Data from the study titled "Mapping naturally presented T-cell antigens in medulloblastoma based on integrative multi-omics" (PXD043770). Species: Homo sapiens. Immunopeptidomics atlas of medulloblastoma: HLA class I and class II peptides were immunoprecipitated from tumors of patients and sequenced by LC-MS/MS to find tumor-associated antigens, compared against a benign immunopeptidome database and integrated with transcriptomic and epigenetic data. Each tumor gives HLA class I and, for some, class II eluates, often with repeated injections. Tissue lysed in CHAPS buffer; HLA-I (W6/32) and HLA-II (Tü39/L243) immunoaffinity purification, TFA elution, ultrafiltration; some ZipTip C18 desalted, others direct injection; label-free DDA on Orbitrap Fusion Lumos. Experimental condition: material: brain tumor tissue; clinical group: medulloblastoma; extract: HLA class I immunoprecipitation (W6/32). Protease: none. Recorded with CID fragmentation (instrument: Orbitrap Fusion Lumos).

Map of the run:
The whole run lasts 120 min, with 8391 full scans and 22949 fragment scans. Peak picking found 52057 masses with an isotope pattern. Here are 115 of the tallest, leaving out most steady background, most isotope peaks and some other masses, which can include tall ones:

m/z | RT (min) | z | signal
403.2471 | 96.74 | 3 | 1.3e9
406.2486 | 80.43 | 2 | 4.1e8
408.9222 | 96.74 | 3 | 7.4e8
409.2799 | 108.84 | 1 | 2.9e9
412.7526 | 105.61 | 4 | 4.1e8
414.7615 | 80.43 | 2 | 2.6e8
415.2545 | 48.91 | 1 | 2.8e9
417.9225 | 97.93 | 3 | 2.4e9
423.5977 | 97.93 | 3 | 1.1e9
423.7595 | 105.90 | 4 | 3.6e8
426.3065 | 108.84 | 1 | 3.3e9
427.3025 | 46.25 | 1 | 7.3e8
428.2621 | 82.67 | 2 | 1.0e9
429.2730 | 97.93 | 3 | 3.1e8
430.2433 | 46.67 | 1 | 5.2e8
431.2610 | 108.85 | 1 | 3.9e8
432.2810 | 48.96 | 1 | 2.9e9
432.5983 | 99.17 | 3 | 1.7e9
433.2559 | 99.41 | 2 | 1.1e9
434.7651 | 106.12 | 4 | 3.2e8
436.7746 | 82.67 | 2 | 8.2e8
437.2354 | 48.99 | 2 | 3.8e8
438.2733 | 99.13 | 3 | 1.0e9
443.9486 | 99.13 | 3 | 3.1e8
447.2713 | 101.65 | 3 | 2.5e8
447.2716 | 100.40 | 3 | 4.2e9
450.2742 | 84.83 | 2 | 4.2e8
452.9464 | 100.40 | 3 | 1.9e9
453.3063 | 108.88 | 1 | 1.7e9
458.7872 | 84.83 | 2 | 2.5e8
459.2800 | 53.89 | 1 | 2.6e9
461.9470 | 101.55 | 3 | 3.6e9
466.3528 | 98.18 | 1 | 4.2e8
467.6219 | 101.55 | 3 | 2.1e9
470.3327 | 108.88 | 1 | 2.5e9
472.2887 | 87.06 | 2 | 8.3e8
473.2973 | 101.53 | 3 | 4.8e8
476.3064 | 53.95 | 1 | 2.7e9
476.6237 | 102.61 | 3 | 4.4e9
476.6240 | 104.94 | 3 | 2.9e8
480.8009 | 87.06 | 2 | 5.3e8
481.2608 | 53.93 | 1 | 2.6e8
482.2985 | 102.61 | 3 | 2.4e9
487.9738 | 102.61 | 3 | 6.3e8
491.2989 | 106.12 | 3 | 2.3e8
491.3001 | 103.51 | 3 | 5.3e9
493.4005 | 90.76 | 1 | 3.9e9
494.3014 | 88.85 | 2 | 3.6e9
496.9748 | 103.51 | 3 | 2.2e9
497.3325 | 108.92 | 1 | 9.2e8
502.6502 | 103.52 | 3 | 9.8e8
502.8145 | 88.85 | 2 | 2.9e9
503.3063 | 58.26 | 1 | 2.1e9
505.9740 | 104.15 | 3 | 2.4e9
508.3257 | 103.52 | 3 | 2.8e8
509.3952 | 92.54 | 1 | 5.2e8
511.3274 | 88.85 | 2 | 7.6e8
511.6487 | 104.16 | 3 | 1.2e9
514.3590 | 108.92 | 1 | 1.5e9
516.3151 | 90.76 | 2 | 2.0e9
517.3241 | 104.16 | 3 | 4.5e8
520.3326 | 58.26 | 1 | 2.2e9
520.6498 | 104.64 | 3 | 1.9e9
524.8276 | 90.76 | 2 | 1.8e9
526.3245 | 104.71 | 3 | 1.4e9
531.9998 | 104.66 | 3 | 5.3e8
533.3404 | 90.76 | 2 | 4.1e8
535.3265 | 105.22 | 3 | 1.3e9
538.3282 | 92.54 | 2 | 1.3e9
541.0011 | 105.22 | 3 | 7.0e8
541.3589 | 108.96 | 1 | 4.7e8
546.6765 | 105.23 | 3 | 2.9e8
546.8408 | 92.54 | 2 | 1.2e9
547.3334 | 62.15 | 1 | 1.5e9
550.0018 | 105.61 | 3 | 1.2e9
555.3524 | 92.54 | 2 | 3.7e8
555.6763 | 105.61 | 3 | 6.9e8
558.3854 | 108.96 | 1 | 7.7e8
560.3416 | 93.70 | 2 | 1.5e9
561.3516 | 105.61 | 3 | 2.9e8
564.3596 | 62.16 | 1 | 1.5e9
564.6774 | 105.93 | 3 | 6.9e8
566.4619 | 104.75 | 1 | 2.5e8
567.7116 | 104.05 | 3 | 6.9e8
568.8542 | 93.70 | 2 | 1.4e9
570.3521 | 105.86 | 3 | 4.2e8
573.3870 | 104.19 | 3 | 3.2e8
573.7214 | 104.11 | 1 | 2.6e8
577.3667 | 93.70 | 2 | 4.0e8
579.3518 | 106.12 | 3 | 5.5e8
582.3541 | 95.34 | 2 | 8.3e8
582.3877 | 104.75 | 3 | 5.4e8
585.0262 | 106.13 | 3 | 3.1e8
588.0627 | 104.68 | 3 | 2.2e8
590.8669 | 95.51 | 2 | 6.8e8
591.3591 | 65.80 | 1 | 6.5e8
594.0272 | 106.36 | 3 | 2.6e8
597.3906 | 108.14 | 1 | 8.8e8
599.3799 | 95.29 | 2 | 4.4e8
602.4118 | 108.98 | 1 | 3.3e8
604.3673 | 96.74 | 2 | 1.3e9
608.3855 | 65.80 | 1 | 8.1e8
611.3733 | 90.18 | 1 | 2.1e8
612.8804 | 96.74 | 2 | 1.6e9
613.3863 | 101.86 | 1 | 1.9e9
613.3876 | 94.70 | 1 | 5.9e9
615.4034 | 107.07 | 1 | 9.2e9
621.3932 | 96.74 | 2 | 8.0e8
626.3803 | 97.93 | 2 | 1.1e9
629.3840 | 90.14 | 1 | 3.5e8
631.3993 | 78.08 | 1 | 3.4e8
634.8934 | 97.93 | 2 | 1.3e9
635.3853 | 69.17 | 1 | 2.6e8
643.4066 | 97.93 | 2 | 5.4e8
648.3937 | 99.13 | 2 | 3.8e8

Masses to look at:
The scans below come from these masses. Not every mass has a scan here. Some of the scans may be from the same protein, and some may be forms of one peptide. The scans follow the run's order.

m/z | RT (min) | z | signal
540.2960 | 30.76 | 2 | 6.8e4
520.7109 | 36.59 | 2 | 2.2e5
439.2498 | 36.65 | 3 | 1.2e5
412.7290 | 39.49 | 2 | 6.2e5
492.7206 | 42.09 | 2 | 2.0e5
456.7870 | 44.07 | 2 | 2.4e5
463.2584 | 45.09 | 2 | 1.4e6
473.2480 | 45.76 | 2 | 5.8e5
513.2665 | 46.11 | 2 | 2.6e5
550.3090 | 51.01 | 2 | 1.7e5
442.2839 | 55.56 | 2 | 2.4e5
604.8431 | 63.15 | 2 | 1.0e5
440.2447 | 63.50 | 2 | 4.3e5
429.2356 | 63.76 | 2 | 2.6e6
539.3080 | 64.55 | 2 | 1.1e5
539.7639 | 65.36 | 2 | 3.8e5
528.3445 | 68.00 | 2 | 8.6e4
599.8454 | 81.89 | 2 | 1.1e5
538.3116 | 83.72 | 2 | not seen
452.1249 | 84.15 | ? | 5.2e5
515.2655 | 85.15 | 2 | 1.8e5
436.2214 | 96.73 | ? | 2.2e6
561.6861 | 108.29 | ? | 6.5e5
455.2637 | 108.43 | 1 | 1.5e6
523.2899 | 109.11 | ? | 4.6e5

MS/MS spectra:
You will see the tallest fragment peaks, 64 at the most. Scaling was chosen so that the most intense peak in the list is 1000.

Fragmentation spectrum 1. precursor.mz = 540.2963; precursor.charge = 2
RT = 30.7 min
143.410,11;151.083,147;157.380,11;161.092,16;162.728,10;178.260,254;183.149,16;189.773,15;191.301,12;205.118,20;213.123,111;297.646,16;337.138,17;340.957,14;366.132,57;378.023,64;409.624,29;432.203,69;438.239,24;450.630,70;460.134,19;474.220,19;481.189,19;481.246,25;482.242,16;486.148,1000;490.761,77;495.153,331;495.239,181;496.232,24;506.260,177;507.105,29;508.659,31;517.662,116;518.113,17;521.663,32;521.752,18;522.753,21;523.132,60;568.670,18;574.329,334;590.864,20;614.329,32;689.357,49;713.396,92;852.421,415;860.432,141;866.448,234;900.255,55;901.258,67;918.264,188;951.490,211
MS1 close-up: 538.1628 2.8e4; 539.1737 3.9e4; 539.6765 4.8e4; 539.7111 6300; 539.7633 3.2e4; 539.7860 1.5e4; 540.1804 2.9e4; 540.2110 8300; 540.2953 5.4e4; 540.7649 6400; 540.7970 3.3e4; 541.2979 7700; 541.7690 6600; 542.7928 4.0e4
Assigned peaks:
y2 +SV	205.118
y5 +NRV	574.329
y6 +D	689.357
y7 +Y	852.421
y8 +V	951.490
b4	506.260
b7(2+) +NRV	438.239
Rank 1: KVYDNRVSV
Assignment confidence: 0.99
Competing matches: n/a
From: Uncharacterized protein KIAA0930 (KIAA0930, Q6ICG6)
Likely co-fragmented peptide: RLQESVM(ox)EA [z=2] - y3 366.132, b5 614.329, b6 713.396, b7 860.432

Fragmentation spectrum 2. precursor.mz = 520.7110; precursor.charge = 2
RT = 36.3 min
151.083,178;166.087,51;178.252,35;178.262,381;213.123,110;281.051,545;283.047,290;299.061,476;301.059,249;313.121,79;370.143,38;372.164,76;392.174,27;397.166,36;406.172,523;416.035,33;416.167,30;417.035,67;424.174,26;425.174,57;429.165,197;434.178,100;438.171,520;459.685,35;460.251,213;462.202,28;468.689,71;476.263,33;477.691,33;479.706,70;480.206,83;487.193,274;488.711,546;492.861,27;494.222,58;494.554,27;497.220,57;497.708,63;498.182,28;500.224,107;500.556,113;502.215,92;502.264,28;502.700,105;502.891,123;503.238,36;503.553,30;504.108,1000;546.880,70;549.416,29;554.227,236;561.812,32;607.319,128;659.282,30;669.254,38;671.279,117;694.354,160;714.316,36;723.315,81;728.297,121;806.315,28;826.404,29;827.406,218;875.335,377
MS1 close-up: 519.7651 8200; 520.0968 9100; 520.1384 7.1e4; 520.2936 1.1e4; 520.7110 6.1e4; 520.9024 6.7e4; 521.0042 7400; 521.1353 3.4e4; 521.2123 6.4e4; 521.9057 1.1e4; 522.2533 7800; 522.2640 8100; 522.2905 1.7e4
Assigned peaks:
y1 +F	166.087
y2 +M(ox)	313.121
y3 +G	370.143
y5 +PS	554.227
y6 +D	669.254
y7 +H	806.315
b3 +YAH	372.164
b4 +D	487.193
b6 +PS	671.279
b7 +G	728.297
b8 +M(ox)	875.335
b8(2+)	438.171
b8-H2O(2+)	429.165
parent-CH4SO(2+)	488.711
Rank 1: YAHDPSGM(ox)F
Assignment confidence: 0.99
Competing matches: n/a
From: Tensin-1 (TNS1, Q9HBL0)

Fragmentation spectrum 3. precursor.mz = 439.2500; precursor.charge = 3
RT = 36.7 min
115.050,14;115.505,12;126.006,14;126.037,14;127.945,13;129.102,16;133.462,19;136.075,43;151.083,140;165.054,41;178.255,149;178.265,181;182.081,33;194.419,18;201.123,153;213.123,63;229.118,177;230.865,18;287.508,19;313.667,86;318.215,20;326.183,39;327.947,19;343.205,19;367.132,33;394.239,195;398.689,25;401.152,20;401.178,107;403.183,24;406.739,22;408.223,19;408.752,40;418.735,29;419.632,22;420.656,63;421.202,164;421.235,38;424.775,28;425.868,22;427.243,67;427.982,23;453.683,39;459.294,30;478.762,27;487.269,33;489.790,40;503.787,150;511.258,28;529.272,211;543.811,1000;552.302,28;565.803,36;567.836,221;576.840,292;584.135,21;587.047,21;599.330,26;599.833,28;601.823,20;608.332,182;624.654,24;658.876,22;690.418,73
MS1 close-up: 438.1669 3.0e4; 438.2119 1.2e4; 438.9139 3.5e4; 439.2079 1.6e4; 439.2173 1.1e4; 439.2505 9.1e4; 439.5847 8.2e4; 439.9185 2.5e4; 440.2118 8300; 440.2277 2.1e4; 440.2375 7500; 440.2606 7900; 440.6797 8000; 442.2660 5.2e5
Assigned peaks:
y1 +Y	182.081
y6	690.418
y7(2+) +P	394.239
b3 +RED	401.178
b4 +K	529.272
b5(2+) +P	313.667
b7(2+) +PL	418.735
b9(2+) +AV	503.787
b10(2+) +K	567.836
b4-H2O	511.258
imm(Y)	136.075
Rank 1: REDKPPLAVKY
Assignment confidence: 0.99
Competing matches: n/a
From: Plexin-D1 (PLXND1, Q9Y4D7)

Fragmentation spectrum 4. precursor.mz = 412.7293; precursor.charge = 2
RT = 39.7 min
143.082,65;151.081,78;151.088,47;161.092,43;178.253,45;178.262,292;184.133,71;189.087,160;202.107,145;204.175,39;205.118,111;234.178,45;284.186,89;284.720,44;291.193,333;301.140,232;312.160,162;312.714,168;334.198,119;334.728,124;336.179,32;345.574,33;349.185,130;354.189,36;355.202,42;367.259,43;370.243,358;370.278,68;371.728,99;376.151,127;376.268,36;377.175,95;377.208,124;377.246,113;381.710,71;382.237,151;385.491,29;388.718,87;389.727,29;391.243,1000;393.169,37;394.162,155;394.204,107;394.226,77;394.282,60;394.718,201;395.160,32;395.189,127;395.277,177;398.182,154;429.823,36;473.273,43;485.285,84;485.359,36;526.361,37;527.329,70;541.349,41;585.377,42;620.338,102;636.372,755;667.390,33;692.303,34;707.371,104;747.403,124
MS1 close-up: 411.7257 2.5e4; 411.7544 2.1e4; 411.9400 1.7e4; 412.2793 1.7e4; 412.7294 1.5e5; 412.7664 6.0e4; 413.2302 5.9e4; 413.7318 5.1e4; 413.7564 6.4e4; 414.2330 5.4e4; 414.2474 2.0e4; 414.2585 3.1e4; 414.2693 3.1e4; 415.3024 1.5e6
Assigned peaks:
y2 +SV	205.118
y6	636.372
b2 +ST	189.087
b5 +GKV	473.273
b6 +F	620.338
b7 +S	707.371
b7(2+)	354.189
a2	161.092
Rank 1: STGKVFSV
Assignment confidence: 0.90
Competing matches: n/a
From: Iron-responsive element-binding protein 2 (IREB2, P48200)

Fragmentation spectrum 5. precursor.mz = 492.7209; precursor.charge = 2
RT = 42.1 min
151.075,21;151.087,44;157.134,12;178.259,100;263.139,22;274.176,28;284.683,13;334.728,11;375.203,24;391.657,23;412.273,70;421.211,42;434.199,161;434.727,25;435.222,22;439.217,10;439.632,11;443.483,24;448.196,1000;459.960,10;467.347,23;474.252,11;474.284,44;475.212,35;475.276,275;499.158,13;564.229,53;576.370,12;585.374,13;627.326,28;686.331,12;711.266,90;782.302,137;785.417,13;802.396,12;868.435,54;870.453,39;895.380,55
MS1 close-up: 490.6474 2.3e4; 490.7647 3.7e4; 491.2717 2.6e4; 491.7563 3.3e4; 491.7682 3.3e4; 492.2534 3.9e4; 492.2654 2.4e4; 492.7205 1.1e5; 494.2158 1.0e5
Assigned peaks:
y3 +AIA	274.176
y4 +M(ox)	421.211
b5	564.229
b6 +M(ox)	711.266
b7 +A	782.302
b8 +I	895.380
Rank 1: YEEAAM(ox)AIA
Assignment confidence: 0.99
Competing matches: n/a
From: ELAV-like protein 1 (ELAVL1, Q15717)

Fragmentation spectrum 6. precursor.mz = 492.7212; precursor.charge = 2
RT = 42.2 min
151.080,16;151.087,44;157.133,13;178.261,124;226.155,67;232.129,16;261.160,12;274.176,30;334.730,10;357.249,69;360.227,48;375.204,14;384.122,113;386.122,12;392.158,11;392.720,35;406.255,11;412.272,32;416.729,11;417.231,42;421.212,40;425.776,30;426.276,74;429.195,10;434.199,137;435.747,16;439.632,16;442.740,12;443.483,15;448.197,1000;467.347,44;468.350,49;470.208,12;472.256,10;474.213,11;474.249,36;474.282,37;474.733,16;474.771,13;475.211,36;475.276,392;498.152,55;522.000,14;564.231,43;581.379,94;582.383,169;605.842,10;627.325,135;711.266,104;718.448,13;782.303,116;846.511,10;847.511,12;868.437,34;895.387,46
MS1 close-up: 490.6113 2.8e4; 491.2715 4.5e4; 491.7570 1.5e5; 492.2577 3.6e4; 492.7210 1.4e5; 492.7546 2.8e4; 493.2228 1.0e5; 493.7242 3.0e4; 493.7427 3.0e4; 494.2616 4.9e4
Same precursor as scan 5 and at about the same time. The peaks in common include that scan's b5, b6, b7, b8, y3 and y4.
Assigned peaks:
y3 +AIA	274.176
y4 +M(ox)	421.212
b5	564.231
b6 +M(ox)	711.266
b7 +A	782.303
b8 +I	895.387
Rank 1: YEEAAM(ox)AIA
Assignment confidence: 0.90
Competing matches: n/a
From: ELAV-like protein 1 (ELAVL1, Q15717)

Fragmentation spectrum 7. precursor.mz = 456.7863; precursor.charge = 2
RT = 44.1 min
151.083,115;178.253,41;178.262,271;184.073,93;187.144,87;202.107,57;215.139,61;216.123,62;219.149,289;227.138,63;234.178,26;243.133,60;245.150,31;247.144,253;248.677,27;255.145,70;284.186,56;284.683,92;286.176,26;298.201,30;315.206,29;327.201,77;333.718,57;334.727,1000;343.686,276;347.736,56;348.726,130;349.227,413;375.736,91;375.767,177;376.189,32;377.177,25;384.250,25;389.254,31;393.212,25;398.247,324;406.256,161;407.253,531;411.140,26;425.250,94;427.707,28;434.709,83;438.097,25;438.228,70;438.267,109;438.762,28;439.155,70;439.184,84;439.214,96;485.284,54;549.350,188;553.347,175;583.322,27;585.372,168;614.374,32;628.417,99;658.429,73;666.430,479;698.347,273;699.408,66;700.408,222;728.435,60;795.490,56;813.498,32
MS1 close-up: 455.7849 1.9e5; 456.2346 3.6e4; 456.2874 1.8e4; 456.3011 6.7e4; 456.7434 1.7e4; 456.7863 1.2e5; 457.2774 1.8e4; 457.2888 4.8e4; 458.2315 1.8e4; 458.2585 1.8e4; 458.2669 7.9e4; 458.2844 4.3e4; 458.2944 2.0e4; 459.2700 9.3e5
Assigned peaks:
y2 +HV	255.145
y4 +AV	425.250
y5 +K	553.347
y6 +I	666.430
y6(2+)	333.718
y7 +F	813.498
y7(2+)	407.253
b2 +VF	247.144
b6	658.429
b7 +H	795.490
b7(2+)	398.247
a2	219.149
internal-FIK	389.254
Rank 1: VFIKAVHV
Assignment confidence: 0.99
Competing matches: n/a
From: Immunoglobulin J chain (JCHAIN, P01591)

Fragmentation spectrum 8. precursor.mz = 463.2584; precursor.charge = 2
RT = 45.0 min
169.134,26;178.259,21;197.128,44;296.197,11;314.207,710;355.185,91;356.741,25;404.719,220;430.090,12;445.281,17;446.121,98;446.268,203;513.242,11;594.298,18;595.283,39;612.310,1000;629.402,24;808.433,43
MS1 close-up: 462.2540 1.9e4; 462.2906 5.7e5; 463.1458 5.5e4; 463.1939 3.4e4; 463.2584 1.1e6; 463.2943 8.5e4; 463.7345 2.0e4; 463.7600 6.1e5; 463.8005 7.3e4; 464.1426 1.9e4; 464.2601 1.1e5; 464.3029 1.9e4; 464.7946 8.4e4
Assigned peaks:
y3 +PVV	314.207
b4	513.242
b5 +V	612.310
b7 +PV	808.433
y3-H2O	296.197
b5-H2O	594.298
b5-NH3	595.283
internal-VP-CO	169.134
internal-VP	197.128
Rank 1: QQQQVPVV
Assignment confidence: 0.90
Competing matches: n/a
From: SNRPN upstream reading frame protein (SNURF, Q9Y675)

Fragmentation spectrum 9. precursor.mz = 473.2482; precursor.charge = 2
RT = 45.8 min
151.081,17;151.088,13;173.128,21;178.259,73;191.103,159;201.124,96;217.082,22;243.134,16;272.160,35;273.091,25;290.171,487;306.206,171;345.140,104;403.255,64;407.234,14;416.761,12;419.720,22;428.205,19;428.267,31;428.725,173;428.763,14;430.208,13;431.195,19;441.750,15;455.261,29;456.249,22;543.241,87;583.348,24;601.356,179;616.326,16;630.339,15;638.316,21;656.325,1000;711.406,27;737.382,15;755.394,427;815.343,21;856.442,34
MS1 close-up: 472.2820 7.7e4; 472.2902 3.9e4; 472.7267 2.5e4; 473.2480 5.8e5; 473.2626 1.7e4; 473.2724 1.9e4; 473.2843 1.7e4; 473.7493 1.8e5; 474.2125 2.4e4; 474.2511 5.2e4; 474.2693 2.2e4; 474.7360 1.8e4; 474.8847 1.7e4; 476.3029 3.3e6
Assigned peaks:
y2 +TA	191.103
y3 +V	290.171
y4 +L	403.255
y6 +PT	601.356
b2 +SE	217.082
b3 +Q	345.140
b5 +PT	543.241
b6 +L	656.325
b7 +V	755.394
b8 +T	856.442
y3-H2O	272.160
y6-H2O	583.348
y7-H2O	711.406
b6-H2O	638.316
b7-H2O	737.382
internal-VT-CO	173.128
internal-VT	201.124
Rank 1: SEQPTLVTA
Assignment confidence: 0.99
Competing matches: n/a
From: WD repeat-containing protein 75 (WDR75, Q8IWA0)

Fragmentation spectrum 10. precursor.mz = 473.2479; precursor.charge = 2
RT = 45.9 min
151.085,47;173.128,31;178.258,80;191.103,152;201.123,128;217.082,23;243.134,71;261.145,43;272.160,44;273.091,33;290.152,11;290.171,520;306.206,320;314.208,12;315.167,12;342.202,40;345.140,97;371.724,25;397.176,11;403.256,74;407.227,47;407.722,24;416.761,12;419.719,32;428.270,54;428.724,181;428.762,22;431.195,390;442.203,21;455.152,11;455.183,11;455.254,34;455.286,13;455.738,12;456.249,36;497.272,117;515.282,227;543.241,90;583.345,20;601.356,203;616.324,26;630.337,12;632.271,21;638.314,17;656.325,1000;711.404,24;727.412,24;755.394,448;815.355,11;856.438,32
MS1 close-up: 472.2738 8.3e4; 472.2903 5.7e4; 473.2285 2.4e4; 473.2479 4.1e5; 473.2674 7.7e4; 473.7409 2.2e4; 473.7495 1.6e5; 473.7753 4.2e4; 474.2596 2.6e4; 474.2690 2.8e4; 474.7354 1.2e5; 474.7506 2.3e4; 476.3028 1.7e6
Same precursor as scan 9 and at about the same time. Shared peaks include scan 9's b5, b6, b7, b8, y2, y3, y4 and y6.
Assigned peaks:
y2 +TA	191.103
y3 +V	290.171
y4 +L	403.256
y6 +PT	601.356
b2 +SE	217.082
b3 +Q	345.140
b5 +PT	543.241
b6 +L	656.325
b7 +V	755.394
b8 +T	856.438
y3-H2O	272.160
y6-H2O	583.345
y7-H2O	711.404
b6-H2O	638.314
internal-VT-CO	173.128
internal-VT	201.123
internal-TLV	314.208
Rank 1: SEQPTLVTA
Assignment confidence: 0.99
Competing matches: n/a
From: WD repeat-containing protein 75 (WDR75, Q8IWA0)

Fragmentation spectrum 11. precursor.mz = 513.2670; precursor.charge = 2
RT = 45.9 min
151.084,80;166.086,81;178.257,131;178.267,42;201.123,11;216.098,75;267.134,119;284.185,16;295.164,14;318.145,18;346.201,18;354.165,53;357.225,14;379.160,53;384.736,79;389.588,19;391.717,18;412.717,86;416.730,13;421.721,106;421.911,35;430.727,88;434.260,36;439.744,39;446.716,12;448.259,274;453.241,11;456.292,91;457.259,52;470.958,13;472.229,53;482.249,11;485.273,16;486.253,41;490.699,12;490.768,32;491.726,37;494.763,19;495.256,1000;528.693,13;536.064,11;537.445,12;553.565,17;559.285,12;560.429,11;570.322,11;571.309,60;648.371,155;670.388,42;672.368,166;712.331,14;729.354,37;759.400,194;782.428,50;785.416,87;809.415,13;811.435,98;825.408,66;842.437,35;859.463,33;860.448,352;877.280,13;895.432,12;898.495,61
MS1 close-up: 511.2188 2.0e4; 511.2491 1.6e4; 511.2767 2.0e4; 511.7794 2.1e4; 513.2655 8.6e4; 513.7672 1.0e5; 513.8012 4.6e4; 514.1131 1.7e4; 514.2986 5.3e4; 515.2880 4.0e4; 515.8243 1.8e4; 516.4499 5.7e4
Assigned peaks:
y1 +F	166.086
y2 +T	267.134
y3 +S	354.165
y7	825.408
b2 +TV	201.123
b3 +R	357.225
b5 +SD	559.285
b6 +L	672.368
b7 +S	759.400
b8 +T	860.448
b8(2+)	430.727
b8-H2O	842.437
b8-H2O(2+)	421.721
Rank 1: TVRSDLSTF
Assignment confidence: 0.99
Competing matches: n/a
From: Protein YIF1A (YIF1A, O95070)

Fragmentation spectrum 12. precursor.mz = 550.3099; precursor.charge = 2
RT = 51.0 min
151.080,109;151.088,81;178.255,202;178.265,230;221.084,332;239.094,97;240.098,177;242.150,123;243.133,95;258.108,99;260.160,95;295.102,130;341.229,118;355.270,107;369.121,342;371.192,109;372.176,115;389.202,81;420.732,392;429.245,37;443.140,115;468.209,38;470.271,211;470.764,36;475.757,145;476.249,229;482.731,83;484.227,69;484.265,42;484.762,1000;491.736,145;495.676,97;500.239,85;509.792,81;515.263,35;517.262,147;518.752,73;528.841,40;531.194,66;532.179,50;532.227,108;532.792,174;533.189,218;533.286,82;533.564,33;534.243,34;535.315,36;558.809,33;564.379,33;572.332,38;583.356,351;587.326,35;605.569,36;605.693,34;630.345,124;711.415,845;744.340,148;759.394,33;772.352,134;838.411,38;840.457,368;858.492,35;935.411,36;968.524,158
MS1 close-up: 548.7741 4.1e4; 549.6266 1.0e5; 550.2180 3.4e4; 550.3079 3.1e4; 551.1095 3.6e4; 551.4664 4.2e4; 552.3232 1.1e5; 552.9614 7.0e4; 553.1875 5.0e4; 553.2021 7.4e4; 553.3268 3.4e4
Assigned peaks:
y2 +QL	260.160
y3 +E	389.202
y4 +Q	517.262
y5 +L	630.345
y6 +E	759.394
b3 +RLA	341.229
b4 +E	470.271
b5 +L	583.356
b6 +Q	711.415
b7 +E	840.457
b7(2+)	420.732
b8 +Q	968.524
b8(2+)	484.762
y2-H2O	242.150
y2-NH3	243.133
y3-H2O	371.192
y3-NH3	372.176
y4-NH3	500.239
b8-H2O(2+)	475.757
b8-NH3(2+)	476.249
internal-QE-H2O	240.098
internal-QE	258.108
Rank 1: RLAELQEQL
Assignment confidence: 0.99
Competing matches: n/a
From: Bromodomain-containing protein 4 (BRD4, O60885) (or a close relative)

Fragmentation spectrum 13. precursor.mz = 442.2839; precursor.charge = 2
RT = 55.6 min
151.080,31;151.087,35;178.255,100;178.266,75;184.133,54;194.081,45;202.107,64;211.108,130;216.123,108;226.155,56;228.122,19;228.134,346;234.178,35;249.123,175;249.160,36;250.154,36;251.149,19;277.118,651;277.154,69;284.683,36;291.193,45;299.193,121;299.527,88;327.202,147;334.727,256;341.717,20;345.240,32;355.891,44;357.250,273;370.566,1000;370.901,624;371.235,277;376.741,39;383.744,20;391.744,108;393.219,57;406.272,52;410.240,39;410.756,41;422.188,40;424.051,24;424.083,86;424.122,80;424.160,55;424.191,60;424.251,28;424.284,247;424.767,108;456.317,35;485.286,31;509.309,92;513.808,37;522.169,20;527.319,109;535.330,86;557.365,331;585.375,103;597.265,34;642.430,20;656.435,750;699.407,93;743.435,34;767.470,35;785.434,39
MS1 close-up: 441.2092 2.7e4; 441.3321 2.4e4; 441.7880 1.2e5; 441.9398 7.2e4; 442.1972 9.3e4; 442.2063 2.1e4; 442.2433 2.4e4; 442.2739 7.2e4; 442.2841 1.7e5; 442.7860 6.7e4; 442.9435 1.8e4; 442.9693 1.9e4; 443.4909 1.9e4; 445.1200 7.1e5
Assigned peaks:
y3 +PKI	357.250
y4 +V	456.317
y5 +T	557.365
y6 +V	656.435
b2 +VQ	228.134
b3 +V	327.202
b5 +TV	527.319
b7(2+) +PK	376.741
y7-NH3	767.470
y7-H2O(2+)	383.744
b2-NH3	211.108
b4-H2O	410.240
b5-H2O	509.309
Rank 1: VQVTVPKI
Assignment confidence: 0.99
Competing matches: n/a
From: Alpha-2-macroglobulin (A2M, P01023)

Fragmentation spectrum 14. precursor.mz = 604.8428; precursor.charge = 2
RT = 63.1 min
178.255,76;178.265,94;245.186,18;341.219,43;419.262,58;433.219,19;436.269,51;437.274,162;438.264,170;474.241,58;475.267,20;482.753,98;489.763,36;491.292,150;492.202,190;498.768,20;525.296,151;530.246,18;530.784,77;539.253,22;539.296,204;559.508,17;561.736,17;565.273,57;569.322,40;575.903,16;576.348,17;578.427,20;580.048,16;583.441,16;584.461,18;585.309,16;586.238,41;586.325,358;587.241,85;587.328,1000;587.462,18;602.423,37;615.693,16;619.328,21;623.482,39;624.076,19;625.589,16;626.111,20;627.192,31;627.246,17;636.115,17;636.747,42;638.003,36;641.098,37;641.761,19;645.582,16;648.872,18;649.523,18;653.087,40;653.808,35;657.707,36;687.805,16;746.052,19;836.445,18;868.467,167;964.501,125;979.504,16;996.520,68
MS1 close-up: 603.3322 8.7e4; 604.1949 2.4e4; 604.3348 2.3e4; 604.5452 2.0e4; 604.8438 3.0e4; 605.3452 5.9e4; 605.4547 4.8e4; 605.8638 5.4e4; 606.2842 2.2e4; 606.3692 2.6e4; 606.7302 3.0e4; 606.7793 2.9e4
Assigned peaks:
y2 +LL	245.186
y7	868.467
y8 +Q	996.520
y8(2+)	498.768
b3 +VLQ	341.219
b8	964.501
b8(2+)	482.753
b9(2+) +L	539.296
y8-NH3	979.504
b8-NH3(2+)	474.241
b9-NH3(2+)	530.784
Rank 1: VLQPHQNFLL
Assignment confidence: 0.90
Competing matches: n/a
From: Bactericidal permeability-increasing protein (BPI, P17213)

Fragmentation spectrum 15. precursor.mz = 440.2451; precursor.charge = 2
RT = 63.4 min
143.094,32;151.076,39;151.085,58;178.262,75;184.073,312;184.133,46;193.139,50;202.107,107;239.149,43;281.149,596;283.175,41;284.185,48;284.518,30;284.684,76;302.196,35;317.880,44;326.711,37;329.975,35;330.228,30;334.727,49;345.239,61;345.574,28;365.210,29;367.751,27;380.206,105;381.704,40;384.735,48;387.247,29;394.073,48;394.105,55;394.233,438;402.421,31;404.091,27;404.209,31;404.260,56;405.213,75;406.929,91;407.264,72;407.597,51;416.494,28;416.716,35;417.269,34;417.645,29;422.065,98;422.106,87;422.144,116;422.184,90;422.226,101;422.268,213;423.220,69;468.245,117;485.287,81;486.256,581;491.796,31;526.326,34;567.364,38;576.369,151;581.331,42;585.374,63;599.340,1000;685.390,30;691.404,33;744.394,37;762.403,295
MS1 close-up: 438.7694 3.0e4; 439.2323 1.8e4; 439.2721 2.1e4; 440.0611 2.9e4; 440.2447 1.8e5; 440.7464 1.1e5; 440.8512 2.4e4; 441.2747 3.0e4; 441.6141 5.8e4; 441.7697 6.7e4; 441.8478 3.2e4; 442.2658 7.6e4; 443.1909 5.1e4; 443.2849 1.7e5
Assigned peaks:
y2 +YV	281.149
y3 +L	394.233
y6 +PTV	691.404
b5	486.256
b6 +L	599.340
b7 +Y	762.403
b5-H2O	468.245
b6-H2O	581.331
b7-H2O	744.394
Rank 1: TSPTVLYV
Assignment confidence: 0.70
Competing matches: EVKELYV (0.15); DLASVIYV (0.10)
From: tRNA N6-adenosine threonylcarbamoyltransferase (OSGEP, Q9NPF4), if the peptide is right

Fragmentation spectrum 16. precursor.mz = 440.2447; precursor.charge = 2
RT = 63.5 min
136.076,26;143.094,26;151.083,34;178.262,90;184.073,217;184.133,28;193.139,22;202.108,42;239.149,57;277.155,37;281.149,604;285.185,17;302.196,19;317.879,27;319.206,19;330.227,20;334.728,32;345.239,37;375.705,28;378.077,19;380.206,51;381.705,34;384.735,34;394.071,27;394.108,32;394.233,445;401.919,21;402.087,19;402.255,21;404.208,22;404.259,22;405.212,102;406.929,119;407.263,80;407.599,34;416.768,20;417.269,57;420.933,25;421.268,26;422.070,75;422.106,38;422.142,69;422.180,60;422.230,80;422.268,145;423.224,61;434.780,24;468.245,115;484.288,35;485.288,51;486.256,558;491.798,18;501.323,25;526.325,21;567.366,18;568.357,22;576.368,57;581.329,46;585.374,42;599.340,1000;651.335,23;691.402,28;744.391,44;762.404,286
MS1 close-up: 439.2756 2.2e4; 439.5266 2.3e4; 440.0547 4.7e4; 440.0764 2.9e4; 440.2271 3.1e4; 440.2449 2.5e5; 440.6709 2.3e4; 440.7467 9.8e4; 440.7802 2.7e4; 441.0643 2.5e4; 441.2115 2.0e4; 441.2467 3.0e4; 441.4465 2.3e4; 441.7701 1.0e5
Assigned peaks:
y2 +YV	281.149
y3 +L	394.233
y6 +PTV	691.402
b5	486.256
b6 +L	599.340
b7 +Y	762.404
b5-H2O	468.245
b6-H2O	581.329
b7-H2O	744.391
internal-LY	277.155
imm(Y)	136.076
Rank 1: TSPTVLYV
Assignment confidence: 0.70
Competing matches: EVKELYV (0.15); KLDEIYV (0.10)
From: tRNA N6-adenosine threonylcarbamoyltransferase (OSGEP, Q9NPF4), if the peptide is right

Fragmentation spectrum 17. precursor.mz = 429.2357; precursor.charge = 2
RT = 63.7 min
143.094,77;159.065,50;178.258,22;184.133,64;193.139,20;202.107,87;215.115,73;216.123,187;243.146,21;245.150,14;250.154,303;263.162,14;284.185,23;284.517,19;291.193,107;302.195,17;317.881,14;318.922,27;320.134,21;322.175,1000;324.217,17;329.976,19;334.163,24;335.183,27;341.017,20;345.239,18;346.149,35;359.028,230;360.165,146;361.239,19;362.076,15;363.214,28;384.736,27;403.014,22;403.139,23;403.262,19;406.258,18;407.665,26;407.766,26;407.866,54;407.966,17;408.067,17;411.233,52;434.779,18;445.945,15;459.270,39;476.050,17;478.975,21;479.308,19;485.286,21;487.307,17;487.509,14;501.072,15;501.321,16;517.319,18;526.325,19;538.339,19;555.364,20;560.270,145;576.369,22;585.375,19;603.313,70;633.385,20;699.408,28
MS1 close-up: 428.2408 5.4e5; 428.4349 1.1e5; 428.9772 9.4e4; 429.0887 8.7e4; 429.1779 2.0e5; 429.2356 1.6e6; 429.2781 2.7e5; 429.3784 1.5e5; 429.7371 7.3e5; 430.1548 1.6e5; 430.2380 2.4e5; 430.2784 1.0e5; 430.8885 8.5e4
Assigned peaks: none
Rank 1: none found

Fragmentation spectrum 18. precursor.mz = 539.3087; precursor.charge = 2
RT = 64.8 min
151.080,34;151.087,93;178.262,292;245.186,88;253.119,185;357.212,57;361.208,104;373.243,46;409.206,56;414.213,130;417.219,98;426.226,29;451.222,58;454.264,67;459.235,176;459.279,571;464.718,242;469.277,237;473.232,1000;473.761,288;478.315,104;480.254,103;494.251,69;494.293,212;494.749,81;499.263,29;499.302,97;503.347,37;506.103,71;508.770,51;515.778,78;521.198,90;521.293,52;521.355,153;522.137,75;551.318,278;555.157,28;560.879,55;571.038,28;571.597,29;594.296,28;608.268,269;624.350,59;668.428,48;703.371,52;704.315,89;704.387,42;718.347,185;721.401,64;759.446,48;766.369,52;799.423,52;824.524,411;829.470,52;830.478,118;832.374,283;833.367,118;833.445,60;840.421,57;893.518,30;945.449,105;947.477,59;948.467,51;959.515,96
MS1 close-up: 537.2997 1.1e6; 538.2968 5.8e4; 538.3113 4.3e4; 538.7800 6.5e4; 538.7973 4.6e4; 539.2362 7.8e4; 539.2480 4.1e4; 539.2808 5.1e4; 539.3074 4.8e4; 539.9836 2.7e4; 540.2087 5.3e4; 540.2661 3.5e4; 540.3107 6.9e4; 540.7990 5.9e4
Assigned peaks:
y3 +PQL	357.212
y4 +P	454.264
y5 +P	551.318
b3 +YLH	414.213
b5 +IP	624.350
b6 +P	721.401
b6(2+)	361.208
b8(2+) +PQ	473.761
Rank 1: YLHIPPPQL
Assignment confidence: 0.90
Competing matches: n/a
From: Mesoderm-specific transcript homolog protein (MEST, Q5EB52)

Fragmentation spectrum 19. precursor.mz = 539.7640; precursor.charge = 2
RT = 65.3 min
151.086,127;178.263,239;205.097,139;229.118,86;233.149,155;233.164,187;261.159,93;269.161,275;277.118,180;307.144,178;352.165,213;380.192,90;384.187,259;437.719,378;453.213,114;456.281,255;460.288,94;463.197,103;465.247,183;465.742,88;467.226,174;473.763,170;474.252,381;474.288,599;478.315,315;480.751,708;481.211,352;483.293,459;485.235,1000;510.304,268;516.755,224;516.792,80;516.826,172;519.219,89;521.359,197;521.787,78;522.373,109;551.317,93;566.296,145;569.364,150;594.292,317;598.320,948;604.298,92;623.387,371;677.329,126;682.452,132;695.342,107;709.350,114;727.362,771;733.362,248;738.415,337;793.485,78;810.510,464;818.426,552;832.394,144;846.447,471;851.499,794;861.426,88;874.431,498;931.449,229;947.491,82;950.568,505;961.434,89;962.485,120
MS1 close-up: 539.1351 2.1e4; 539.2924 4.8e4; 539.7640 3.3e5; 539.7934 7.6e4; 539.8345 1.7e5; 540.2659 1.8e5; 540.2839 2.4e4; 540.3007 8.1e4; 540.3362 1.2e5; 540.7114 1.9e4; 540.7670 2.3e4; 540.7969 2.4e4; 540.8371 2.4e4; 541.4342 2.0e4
Assigned peaks:
y3 +HEV	384.187
y4 +T	485.235
y5 +I	598.320
y6 +E	727.362
y7 +F	874.431
y7(2+)	437.719
y8 +G	931.449
b2 +FG	205.097
b3 +F	352.165
b4 +E	481.211
b5 +I	594.292
b6 +T	695.342
b7 +H	832.394
b8 +E	961.434
y2-H2O	229.118
y4-H2O	467.226
y6-H2O	709.350
b4-H2O	463.197
b6-H2O	677.329
a4	453.213
a5	566.296
Rank 1: FGFEITHEV
Assignment confidence: 0.99
Competing matches: n/a
From: Dynein axonemal light chain 4 (DNAL4, O96015)
Likely co-fragmented peptide: KVLDILQHI [z=2] - y2 269.161, b4 456.281, y4 510.304, b5 569.364, y5 623.387, b6 682.452, y6 738.415, b7 810.510, y7 851.499, y8 950.568

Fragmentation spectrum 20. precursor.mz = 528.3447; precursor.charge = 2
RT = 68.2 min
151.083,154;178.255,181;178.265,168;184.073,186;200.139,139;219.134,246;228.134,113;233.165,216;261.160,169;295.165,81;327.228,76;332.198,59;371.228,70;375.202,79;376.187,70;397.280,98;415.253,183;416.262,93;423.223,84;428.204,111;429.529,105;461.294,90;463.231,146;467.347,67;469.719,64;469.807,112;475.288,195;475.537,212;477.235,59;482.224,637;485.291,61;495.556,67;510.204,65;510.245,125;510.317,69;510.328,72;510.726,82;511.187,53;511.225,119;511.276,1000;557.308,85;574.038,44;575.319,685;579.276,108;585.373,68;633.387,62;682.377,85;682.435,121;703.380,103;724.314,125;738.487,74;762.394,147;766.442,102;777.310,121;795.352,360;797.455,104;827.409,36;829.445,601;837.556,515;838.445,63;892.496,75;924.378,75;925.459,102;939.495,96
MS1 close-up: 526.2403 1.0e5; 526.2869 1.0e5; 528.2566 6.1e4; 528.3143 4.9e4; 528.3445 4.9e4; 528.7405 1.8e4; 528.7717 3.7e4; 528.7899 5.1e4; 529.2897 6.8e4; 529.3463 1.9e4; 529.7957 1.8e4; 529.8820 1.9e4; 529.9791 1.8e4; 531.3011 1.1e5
Assigned peaks:
y2 +TV	219.134
b7	738.487
b8 +V	837.556
b9(2+) +T	469.807
b9-NH3(2+)	461.294
Rank 1: KLLGNVLVTV
Assignment confidence: 0.35
Competing matches: something else (0.65)
From: Hemoglobin subunit gamma-2 (HBG2, P69892) (or a close relative), if the peptide is right

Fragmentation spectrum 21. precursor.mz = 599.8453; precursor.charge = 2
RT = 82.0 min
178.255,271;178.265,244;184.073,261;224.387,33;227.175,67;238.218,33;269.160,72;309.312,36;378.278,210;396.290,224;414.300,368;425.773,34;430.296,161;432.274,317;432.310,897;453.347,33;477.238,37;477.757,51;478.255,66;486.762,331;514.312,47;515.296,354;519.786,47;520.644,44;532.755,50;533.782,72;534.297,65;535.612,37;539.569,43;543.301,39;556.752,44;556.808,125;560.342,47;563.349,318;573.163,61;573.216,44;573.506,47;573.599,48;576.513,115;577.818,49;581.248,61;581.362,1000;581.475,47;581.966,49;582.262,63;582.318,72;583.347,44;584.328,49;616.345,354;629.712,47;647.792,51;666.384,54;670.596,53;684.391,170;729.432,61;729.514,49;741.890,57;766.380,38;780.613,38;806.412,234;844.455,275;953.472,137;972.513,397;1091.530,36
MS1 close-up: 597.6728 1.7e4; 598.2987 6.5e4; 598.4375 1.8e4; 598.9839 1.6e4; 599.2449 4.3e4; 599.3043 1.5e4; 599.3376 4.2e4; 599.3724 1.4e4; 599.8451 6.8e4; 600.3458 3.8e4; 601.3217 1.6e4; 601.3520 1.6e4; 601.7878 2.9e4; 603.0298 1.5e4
Assigned peaks:
y2 +HL	269.160
y4 +FV	515.296
y5 +T	616.345
y6 +L	729.432
y7 +D	844.455
y8 +Q	972.513
y8(2+)	486.762
y9(2+) +L	543.301
b2 +IL	227.175
b5 +QDL	583.347
b6 +T	684.391
b9(2+) +FVH	534.297
y8-H2O(2+)	477.757
b6-H2O	666.384
Rank 1: ILQDLTFVHL
Assignment confidence: 0.99
Competing matches: n/a
From: Rap guanine nucleotide exchange factor 1 (RAPGEF1, Q13905)

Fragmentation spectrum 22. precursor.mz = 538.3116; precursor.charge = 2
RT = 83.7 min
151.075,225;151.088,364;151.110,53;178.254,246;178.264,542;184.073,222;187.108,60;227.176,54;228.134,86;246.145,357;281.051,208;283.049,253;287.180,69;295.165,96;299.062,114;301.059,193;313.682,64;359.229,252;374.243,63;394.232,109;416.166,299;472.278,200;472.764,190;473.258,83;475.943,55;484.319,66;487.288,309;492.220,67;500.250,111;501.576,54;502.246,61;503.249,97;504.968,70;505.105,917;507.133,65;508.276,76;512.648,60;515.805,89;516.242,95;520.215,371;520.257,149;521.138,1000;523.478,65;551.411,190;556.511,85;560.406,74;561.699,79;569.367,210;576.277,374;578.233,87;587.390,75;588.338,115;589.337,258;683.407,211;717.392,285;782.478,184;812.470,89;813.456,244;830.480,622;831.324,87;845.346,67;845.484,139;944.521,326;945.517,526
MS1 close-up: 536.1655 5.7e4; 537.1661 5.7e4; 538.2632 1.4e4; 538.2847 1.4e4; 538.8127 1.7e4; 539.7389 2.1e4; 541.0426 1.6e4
Assigned peaks:
y2 +NI	246.145
y3 +I	359.229
y4 +Q	487.288
y5 +T	588.338
b2 +IL	227.176
b3 +F	374.243
b5 +NT	589.337
b6 +Q	717.392
b7 +I	830.480
b8 +N	944.521
y2-H2O	228.134
b7-H2O	812.470
b7-NH3	813.456
Rank 1: ILFNTQINI
Assignment confidence: 0.99
Competing matches: n/a
From: Protein ARV1 (ARV1, Q9H2C2)

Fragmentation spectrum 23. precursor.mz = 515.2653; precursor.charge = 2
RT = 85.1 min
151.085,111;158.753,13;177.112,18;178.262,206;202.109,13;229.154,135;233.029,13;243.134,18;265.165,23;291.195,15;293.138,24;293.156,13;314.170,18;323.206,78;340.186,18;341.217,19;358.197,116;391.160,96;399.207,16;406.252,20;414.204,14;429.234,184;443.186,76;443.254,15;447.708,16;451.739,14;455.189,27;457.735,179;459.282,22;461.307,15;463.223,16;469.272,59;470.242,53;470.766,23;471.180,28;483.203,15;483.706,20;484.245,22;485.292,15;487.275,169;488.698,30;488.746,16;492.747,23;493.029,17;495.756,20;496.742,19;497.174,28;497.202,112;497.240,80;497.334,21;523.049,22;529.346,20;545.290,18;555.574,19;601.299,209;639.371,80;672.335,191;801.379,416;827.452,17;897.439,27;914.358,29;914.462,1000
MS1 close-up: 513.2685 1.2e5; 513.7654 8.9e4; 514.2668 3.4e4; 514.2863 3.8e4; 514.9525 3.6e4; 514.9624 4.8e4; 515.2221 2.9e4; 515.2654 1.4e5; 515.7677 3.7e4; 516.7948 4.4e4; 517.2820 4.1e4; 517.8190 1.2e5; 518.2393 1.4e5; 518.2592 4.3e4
Assigned peaks:
y2 +LP	229.154
y3 +E	358.197
y4 +A	429.234
y6 +PL	639.371
b3 +FEN	391.160
b5 +PL	601.299
b6 +A	672.335
b7 +E	801.379
b8 +L	914.462
y3-H2O	340.186
b8-NH3	897.439
internal-EL	243.134
internal-LAE	314.170
Rank 1: FENPLAELP
Assignment confidence: 0.99
Competing matches: n/a
From: Platelet glycoprotein V (GP5, P40197)

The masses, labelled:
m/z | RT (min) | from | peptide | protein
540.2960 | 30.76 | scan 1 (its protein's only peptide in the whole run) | KVYDNRVSV | KIAA0930 (rests on one peptide)
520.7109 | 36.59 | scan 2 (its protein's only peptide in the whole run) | YAHDPSGM(ox)F | TNS1 (rests on one peptide)
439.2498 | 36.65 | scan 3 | REDKPPLAVKY | PLXND1
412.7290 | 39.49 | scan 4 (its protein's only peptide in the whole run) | STGKVFSV | IREB2 (rests on one peptide)
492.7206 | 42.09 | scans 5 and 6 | YEEAAM(ox)AIA | ELAVL1
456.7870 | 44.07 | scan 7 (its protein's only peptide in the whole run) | VFIKAVHV | JCHAIN (rests on one peptide)
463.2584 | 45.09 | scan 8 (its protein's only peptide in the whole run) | QQQQVPVV | SNURF (rests on one peptide)
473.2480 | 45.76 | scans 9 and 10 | SEQPTLVTA | WDR75
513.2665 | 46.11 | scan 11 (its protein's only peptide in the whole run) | TVRSDLSTF | YIF1A (rests on one peptide)
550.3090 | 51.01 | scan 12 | RLAELQEQL | BRD4 (or a close relative)
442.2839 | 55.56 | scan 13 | VQVTVPKI | A2M
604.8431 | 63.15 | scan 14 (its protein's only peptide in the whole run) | VLQPHQNFLL | BPI (rests on one peptide)
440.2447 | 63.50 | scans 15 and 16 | TSPTVLYV (uncertain) | OSGEP, if the peptide is right
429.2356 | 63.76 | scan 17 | unknown | -
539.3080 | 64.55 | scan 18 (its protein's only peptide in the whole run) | YLHIPPPQL | MEST (rests on one peptide)
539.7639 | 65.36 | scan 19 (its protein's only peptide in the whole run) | FGFEITHEV | DNAL4 (rests on one peptide)
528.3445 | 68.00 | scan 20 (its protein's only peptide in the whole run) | KLLGNVLVTV (only a guess) | HBG2 (or a close relative), if the peptide is right (rests on one peptide)
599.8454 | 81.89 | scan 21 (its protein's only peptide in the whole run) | ILQDLTFVHL | RAPGEF1 (rests on one peptide)
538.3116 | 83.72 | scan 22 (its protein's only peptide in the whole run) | ILFNTQINI | ARV1 (rests on one peptide)
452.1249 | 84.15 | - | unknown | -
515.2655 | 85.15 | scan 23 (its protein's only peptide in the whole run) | FENPLAELP | GP5 (rests on one peptide)
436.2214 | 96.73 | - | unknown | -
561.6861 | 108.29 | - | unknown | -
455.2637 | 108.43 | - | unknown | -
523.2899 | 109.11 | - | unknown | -